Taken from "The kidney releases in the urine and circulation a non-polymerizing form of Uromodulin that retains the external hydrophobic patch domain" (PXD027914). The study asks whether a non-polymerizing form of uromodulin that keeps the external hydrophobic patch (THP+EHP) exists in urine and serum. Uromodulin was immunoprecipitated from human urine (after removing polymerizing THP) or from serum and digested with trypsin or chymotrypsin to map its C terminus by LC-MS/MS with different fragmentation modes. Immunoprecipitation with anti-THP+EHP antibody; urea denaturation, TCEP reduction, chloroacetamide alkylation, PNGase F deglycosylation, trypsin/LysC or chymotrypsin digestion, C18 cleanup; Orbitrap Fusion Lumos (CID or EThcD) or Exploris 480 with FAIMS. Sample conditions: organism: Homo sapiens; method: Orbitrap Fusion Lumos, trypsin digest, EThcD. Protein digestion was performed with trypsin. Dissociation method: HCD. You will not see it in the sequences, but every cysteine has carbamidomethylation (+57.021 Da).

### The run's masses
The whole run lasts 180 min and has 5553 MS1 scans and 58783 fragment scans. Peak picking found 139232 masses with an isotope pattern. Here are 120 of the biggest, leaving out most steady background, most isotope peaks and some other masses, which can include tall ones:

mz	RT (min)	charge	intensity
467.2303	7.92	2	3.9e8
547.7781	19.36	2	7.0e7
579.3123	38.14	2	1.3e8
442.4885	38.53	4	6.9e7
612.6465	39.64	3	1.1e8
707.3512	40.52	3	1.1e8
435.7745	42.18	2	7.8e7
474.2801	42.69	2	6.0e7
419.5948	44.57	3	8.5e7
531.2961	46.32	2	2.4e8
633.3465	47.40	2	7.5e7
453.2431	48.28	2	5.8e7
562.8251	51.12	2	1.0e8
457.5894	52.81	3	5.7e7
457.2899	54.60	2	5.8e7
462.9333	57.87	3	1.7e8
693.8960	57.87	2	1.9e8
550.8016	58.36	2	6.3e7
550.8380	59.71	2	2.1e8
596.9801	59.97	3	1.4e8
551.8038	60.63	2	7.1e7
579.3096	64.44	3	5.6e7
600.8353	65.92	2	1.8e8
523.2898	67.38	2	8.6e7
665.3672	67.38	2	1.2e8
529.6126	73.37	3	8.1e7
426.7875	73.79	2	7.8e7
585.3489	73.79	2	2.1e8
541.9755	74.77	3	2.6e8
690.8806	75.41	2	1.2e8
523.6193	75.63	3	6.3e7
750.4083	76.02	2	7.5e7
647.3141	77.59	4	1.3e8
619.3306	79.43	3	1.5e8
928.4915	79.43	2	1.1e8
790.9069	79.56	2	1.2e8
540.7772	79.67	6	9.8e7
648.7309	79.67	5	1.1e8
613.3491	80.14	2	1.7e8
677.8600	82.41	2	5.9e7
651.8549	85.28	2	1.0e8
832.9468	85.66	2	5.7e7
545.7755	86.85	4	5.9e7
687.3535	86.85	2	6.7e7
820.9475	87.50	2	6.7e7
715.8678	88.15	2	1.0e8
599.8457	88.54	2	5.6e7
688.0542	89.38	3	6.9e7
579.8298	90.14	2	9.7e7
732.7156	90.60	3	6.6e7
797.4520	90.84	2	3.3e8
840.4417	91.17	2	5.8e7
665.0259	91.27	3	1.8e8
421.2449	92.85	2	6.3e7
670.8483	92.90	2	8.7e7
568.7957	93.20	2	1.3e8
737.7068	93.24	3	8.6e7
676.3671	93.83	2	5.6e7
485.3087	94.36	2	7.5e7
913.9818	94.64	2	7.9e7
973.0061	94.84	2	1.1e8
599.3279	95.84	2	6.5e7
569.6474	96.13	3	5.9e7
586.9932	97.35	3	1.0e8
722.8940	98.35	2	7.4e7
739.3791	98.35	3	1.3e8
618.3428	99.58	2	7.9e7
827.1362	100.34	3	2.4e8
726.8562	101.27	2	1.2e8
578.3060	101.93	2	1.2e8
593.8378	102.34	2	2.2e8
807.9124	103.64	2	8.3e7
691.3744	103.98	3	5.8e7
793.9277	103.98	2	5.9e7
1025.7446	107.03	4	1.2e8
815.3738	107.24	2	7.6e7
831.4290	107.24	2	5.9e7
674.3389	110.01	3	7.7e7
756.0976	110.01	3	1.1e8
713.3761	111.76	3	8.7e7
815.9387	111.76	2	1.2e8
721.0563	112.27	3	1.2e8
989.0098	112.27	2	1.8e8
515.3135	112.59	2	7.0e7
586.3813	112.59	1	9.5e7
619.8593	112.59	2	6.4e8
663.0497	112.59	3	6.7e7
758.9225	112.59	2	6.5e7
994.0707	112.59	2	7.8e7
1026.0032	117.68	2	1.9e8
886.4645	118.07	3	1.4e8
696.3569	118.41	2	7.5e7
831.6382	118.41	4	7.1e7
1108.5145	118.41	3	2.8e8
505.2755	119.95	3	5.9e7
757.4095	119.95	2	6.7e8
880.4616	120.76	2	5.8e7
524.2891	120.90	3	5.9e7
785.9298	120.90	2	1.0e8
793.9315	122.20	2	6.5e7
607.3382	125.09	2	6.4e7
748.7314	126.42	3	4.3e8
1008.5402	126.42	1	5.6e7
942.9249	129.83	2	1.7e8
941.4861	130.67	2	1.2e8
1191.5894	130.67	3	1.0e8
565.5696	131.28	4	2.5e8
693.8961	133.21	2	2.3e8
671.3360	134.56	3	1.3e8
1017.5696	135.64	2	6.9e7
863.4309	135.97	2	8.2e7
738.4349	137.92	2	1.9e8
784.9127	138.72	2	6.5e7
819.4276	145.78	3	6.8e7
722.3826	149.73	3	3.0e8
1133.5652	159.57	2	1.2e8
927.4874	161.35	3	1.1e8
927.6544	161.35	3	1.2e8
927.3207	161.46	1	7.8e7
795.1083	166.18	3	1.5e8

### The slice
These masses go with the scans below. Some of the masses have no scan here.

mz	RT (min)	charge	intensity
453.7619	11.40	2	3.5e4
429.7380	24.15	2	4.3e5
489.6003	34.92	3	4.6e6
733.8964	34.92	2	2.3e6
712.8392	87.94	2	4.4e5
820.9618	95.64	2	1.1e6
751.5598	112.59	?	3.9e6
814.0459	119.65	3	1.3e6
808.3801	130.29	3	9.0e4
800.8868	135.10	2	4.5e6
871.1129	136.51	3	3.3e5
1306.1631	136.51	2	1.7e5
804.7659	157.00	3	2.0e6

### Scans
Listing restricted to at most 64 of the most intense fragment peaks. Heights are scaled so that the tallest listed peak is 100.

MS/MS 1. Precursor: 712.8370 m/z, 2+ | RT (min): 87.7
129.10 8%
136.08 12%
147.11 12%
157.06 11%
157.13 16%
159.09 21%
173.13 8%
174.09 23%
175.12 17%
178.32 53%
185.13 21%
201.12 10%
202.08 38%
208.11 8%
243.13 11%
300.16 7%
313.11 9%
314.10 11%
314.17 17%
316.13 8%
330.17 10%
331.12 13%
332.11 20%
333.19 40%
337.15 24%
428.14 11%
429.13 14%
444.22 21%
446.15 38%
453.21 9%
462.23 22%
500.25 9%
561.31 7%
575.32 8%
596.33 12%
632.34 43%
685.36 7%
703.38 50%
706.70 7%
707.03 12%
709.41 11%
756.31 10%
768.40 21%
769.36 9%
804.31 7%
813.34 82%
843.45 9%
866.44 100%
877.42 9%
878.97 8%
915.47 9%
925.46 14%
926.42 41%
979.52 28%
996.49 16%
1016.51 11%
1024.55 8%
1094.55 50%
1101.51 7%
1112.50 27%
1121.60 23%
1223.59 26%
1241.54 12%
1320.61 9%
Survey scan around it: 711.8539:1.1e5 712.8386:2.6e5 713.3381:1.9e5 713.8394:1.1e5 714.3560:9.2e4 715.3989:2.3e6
Putative peptide: NSEDIYAGIEWK
Confidence: near certain
Matched peaks: y1-H2O+ (129.10); imm Y (136.08); y1+ (147.11); imm W (159.09); a2+ (174.09); b2+ (202.08); IE internal (243.13); GIE internal (300.16); b3-H2O+ (313.11); b3-NH3+ (314.10); EW internal (316.13); b3+ (331.12); SED internal (332.11); y2+ (333.19); b4-H2O+ (428.14); b4-NH3+ (429.13); y3-H2O+ (444.22); b4+ (446.15); y3+ (462.23); y4+ (575.32); y5+ (632.34); y6-H2O+ (685.36); y6+ (703.38); y7+ (866.44); y8+ (979.52); y9+ (1094.55); y10+ (1223.59)

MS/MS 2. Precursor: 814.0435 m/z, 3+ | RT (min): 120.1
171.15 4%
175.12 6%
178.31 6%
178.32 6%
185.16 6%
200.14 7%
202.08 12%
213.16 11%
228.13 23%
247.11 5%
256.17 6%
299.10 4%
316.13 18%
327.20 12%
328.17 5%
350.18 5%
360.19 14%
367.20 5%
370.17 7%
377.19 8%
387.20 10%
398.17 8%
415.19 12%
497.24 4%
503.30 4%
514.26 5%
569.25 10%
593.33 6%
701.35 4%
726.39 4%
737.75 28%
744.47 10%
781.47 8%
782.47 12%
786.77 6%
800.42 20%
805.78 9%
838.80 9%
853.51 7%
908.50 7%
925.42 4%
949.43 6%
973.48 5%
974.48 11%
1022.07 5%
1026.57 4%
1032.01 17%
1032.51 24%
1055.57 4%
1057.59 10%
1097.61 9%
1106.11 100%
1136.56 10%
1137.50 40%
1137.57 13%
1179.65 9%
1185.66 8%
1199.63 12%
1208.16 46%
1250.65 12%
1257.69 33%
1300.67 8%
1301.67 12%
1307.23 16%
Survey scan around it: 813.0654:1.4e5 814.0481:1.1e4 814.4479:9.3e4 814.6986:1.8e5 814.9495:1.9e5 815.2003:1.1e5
Putative peptide: DNM(+15.99)PFGRPGAGEFGTYFIGYAR picked at isotope +1
Confidence: toss-up
Also possible: DN(+0.98)M(+15.99)PFGRPGAGEFGTYFIGYAR - long shot
A deamidated peptide is hard to tell from a heavier isotope of the unmodified one.
Matched peaks (first sequence): y1+ (175.12); a2+ (202.08); y6+ (726.39); y8-NH3+ (973.48); y18-H2O++ (974.48); y19++ (1032.01); y19++ 13C (1032.51)

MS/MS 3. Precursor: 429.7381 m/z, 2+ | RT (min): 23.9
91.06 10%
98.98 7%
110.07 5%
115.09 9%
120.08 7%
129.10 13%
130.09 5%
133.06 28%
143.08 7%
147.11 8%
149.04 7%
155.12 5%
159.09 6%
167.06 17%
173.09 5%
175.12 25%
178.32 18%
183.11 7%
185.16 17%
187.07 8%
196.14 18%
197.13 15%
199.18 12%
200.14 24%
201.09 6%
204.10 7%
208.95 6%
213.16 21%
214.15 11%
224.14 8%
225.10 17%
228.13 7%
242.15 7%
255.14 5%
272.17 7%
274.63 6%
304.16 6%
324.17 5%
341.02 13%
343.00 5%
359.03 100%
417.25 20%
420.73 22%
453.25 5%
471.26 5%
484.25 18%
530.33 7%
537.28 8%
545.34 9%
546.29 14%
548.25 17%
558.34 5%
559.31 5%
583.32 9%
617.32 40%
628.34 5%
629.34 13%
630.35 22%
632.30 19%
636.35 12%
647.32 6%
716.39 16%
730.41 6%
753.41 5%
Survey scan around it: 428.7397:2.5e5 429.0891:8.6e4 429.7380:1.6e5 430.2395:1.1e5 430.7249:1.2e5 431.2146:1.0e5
Putative peptide: QLALEER
Confidence: toss-up
Also possible: QLAELER - long shot; QIAELER - long shot
Matched peaks (first sequence): y1+ (175.12); a2+ (214.15); b2-H2O+ (224.14); b2+ (242.15); y2+ (304.16); p-H2O++ (420.73); y4+ (546.29); y5+ (617.32); y6+ (730.41)

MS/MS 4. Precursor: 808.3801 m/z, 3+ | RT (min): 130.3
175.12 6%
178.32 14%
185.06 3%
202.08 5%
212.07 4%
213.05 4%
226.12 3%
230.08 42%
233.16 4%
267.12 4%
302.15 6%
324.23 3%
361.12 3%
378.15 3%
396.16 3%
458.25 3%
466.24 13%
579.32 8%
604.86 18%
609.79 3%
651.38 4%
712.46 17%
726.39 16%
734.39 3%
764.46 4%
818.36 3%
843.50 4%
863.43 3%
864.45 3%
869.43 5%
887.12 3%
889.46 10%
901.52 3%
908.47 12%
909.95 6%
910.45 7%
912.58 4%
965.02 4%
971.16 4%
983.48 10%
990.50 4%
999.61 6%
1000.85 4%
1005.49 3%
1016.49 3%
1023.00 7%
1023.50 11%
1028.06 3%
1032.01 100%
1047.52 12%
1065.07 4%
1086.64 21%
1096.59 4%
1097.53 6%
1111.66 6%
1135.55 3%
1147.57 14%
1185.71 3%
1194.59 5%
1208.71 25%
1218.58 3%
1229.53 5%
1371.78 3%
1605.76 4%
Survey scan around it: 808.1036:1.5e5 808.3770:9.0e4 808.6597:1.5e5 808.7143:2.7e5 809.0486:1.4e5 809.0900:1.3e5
Putative peptide: DNMPFGRPGAGEFGTYFIGYAR
Confidence: near certain
Matched peaks: y1+ (175.12); a2+ (202.08); b2-H2O+ (212.07); b2-NH3+ (213.05); PGA internal (226.12); b2+ (230.08); PFG internal (302.15); b3+ (361.12); PFGR internal (458.25); y4+ (466.24); y5+ (579.32); y6+ (726.39); b7+ (818.36); y7+ (889.46); y17++ (909.95); y17++ 13C (910.45); y18++ (983.48); y8+ (990.50); y19-H2O++ (1023.00); y19-NH3++ (1023.50); y19++ (1032.01); y9+ (1047.52); y20++ (1097.53); y10+ (1194.59); b12+ (1229.53); y15+ (1605.76)

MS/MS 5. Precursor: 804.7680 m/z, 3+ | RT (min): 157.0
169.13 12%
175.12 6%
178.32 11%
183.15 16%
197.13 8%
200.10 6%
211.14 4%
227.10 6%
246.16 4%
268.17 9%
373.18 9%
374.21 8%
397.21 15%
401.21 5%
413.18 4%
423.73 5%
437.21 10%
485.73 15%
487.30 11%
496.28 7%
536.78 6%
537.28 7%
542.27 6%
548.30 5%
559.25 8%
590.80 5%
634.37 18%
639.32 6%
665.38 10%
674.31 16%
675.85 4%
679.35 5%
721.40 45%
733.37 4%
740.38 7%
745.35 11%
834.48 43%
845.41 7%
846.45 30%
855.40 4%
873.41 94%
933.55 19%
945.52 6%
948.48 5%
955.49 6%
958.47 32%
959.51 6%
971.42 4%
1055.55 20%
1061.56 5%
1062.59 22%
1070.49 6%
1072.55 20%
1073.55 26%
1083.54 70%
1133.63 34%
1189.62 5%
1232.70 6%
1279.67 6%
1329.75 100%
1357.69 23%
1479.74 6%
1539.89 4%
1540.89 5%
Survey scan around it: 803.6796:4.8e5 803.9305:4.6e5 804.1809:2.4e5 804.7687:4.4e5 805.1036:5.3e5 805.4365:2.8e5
Putative peptide: SRTEAEPQALPVAEVLSFLQAR
Confidence: near certain
Matched peaks: PV-CO internal (169.13); y1+ (175.12); LP-CO internal (183.15); PV internal (197.13); QA internal (200.10); LP internal (211.14); EP internal (227.10); y2+ (246.16); PVA internal (268.17); y3+ (374.21); PVAE internal (397.21); b9++ (485.73); y4+ (487.30); PVAEV internal (496.28); b10++ (542.27); b11++ (590.80); y5+ (634.37); y12++ (665.38); b6+ (674.31); b13++ (675.85); y6+ (721.40); b14++ (740.38); y7+ (834.48); b16++ (846.45); y8+ (933.55); a10+ (1055.55); y9+ (1062.59); b10+ (1083.54); y10+ (1133.63); y11+ (1232.70); b12+ (1279.67); y12+ (1329.75); b14+ (1479.74)
Likely co-fragmented peptide: AGLTGFTVSNLQIPGFEQPWEVPYGKPER (4+), giving y3+ (401.21); y8+ (945.52); b10+ (948.48); b11+ (1061.56); b12+ (1189.62); y11+ (1357.69)

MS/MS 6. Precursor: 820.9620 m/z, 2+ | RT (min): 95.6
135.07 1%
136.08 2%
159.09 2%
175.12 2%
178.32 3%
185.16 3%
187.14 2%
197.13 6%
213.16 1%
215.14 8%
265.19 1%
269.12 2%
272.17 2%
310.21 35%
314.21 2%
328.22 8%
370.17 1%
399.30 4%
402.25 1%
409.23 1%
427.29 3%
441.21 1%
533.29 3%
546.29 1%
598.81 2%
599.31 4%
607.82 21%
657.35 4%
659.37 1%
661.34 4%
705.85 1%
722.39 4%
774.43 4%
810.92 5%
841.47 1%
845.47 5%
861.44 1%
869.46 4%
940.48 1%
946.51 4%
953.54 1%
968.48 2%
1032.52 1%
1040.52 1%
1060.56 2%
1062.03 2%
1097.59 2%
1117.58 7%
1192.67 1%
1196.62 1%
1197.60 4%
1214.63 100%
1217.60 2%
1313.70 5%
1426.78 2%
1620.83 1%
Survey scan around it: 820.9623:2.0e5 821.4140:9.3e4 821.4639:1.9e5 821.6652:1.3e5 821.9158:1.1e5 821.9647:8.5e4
Putative peptide: ITIVPGNTALQMQVR
Confidence: near certain
Matched peaks: y1+ (175.12); IV-CO internal (185.16); a2+ (187.14); b2-H2O+ (197.13); IV internal (213.16); b2+ (215.14); PGN internal (269.12); b3-H2O+ (310.21); TIV internal (314.21); b3+ (328.22); PGNT internal (370.17); a4+ (399.30); y3+ (402.25); b4+ (427.29); PGNTA internal (441.21); y4+ (533.29); y11-H2O++ (598.81); y11-NH3++ (599.31); y11++ (607.82); y12++ (657.35); y5+ (661.34); y6+ (774.43); y7+ (845.47); y8+ (946.51); y9+ (1060.56); y10+ (1117.58); y11-H2O+ (1196.62); y11-NH3+ (1197.60); y11+ (1214.63); y12+ (1313.70); y13+ (1426.78)

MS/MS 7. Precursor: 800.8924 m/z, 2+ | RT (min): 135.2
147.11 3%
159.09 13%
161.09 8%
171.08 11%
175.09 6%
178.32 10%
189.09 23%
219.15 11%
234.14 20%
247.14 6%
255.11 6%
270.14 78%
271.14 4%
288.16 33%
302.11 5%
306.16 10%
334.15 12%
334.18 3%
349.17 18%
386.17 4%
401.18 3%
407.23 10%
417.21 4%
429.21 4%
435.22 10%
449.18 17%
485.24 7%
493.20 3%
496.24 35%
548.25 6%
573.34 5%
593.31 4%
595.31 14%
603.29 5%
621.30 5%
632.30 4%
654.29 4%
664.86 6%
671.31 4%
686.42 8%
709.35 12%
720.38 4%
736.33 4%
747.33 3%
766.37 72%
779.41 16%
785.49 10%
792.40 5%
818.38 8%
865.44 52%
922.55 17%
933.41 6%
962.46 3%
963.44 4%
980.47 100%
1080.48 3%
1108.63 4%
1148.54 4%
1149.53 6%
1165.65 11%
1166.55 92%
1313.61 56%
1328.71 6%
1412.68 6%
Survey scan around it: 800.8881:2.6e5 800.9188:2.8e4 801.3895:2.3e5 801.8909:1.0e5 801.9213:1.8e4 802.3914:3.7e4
Putative peptide: TSVFWDVGNVFDSK
Confidence: very likely
Matched peaks: y1+ (147.11); imm W (159.09); a2+ (161.09); b2-H2O+ (171.08); b2+ (189.09); VF-CO internal (219.15); y2+ (234.14); VF internal (247.14); b3-H2O+ (270.14); VGN internal (271.14); b3+ (288.16); WD internal (302.11); FW-CO internal (306.16); FW internal (334.15); SVF internal (334.18); y3+ (349.17); DVGN internal (386.17); WDV internal (401.18); a4+ (407.23); b4-H2O+ (417.21); b4+ (435.22); FWD internal (449.18); y4+ (496.24); VFWD internal (548.25); a5+ (593.31); y5+ (595.31); b5-H2O+ (603.29); b5+ (621.30); y6+ (709.35); b6+ (736.33); y7+ (766.37); y8+ (865.44); y9-H2O+ (962.46); y9-NH3+ (963.44); y9+ (980.47); y10-H2O+ (1148.54); y10-NH3+ (1149.53); y10+ (1166.55); y11+ (1313.61); y12+ (1412.68)

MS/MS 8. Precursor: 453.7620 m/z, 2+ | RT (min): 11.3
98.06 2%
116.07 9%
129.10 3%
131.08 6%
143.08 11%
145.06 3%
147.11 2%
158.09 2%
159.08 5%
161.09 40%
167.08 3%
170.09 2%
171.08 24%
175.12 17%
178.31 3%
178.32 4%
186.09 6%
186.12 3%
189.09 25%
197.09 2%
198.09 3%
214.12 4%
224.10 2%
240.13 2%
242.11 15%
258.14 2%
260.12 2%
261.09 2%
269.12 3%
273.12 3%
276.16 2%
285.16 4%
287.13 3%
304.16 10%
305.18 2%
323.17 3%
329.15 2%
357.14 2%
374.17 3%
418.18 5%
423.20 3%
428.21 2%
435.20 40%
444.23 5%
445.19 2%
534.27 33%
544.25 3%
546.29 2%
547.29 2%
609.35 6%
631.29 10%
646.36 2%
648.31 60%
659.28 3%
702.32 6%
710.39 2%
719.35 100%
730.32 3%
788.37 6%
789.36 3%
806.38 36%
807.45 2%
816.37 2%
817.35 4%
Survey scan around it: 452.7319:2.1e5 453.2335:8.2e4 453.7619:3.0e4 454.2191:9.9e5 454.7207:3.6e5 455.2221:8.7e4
Putative peptide: VPTPLHSR
Confidence: likely
Matched peaks: y1-NH3+ (158.09); y1+ (175.12); y5++ (305.18); y5+ (609.35); y6+ (710.39); y7+ (807.45)
Likely co-fragmented peptide: TSANVMER (2+), giving b2+ (189.09); b3+ (260.12); y2+ (304.16); b4+ (374.17); y3+ (435.20); y4+ (534.27); y5+ (648.31); y6+ (719.35); y7+ (806.38)

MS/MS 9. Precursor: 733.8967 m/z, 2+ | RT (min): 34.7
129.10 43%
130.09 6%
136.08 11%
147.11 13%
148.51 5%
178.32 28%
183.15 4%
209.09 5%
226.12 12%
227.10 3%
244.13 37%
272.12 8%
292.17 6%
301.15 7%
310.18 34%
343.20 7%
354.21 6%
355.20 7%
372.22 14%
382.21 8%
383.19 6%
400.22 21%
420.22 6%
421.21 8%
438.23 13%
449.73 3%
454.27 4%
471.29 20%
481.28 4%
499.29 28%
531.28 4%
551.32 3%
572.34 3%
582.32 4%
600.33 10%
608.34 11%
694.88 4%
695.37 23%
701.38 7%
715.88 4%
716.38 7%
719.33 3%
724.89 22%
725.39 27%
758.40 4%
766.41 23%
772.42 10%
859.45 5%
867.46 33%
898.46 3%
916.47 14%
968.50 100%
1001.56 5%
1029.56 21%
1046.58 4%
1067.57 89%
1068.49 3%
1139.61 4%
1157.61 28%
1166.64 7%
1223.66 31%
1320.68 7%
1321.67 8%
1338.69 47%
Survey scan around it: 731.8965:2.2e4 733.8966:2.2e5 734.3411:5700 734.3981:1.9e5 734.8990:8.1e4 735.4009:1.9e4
Putative peptide: KDGVVTTASGLQYK
Confidence: near certain
Matched peaks: y1-H2O+ (129.10); y1-NH3+ (130.09); imm Y (136.08); y1+ (147.11); b2-H2O+ (226.12); b2-NH3+ (227.10); b2+ (244.13); DGV internal (272.12); y2-H2O+ (292.17); b3+ (301.15); y2+ (310.18); a4+ (372.22); b4-H2O+ (382.21); b4-NH3+ (383.19); b4+ (400.22); y3-H2O+ (420.22); y3-NH3+ (421.21); y3+ (438.23); b10-H2O++ (449.73); a5+ (471.29); b5-H2O+ (481.28); b5+ (499.29); y4+ (551.32); a6+ (572.34); b6-H2O+ (582.32); b6+ (600.33); y5+ (608.34); y6+ (695.37); b7+ (701.38); p-H2O++ (724.89); p-NH3++ (725.39); y7+ (766.41); b8+ (772.42); b9+ (859.45); y8+ (867.46); b10-H2O+ (898.46); b10+ (916.47); y9+ (968.50); a11+ (1001.56); b11+ (1029.56); y10+ (1067.57); b12-H2O+ (1139.61); b12+ (1157.61); y11+ (1166.64); y12+ (1223.66); b13+ (1320.68); b13+ 13C (1321.67); y13+ (1338.69)

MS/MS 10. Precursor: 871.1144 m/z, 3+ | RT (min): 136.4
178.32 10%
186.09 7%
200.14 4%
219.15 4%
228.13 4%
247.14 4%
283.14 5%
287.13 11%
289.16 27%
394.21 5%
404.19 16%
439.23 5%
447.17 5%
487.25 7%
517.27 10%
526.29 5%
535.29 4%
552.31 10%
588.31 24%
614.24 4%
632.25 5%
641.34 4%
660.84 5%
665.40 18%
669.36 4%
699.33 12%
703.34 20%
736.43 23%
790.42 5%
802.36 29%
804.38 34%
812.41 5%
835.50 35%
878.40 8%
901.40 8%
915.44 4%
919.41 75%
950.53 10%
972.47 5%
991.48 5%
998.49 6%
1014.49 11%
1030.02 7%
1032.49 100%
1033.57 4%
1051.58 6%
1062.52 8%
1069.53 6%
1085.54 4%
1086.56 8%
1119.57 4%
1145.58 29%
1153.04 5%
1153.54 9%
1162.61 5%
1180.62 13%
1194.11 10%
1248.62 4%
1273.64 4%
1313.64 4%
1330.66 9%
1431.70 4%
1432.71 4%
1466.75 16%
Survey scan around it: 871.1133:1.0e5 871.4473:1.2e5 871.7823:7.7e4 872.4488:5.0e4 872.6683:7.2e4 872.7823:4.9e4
Putative peptide: VGPGQILAVDTETGQILDTDAIDNR
Confidence: near certain
Matched peaks: GQ internal (186.09); PGQ internal (283.14); TGQ internal (287.13); y2+ (289.16); y3+ (404.19); b5+ (439.23); DTET internal (447.17); y4+ (517.27); b6-NH3+ (535.29); b6+ (552.31); y5+ (588.31); b7+ (665.40); y6+ (703.34); b8+ (736.43); y7+ (804.38); b9+ (835.50); y8-H2O+ (901.40); y8+ (919.41); b10+ (950.53); y9-H2O+ (1014.49); y9+ (1032.49); b11-H2O+ (1033.57); b11+ (1051.58); y10+ (1145.58); b12-H2O+ (1162.61); b12+ (1180.62); y11+ (1273.64); y12-NH3+ (1313.64); y12+ (1330.66); y13+ (1431.70); y13+ 13C (1432.71); b15+ (1466.75)

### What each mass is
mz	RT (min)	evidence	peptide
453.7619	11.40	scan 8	VPTPLHSR (uncertain)
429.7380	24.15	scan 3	QLALEER (uncertain)
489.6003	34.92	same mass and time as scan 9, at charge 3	KDGVVTTASGLQYK
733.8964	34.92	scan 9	KDGVVTTASGLQYK
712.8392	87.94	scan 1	NSEDIYAGIEWK
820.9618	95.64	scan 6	ITIVPGNTALQMQVR
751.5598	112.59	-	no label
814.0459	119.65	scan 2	DNM(+15.99)PFGRPGAGEFGTYFIGYAR picked at isotope +1 (only a guess)
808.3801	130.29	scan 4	DNMPFGRPGAGEFGTYFIGYAR
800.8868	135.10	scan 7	TSVFWDVGNVFDSK
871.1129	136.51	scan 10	VGPGQILAVDTETGQILDTDAIDNR
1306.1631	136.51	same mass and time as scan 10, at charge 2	VGPGQILAVDTETGQILDTDAIDNR
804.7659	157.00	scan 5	SRTEAEPQALPVAEVLSFLQAR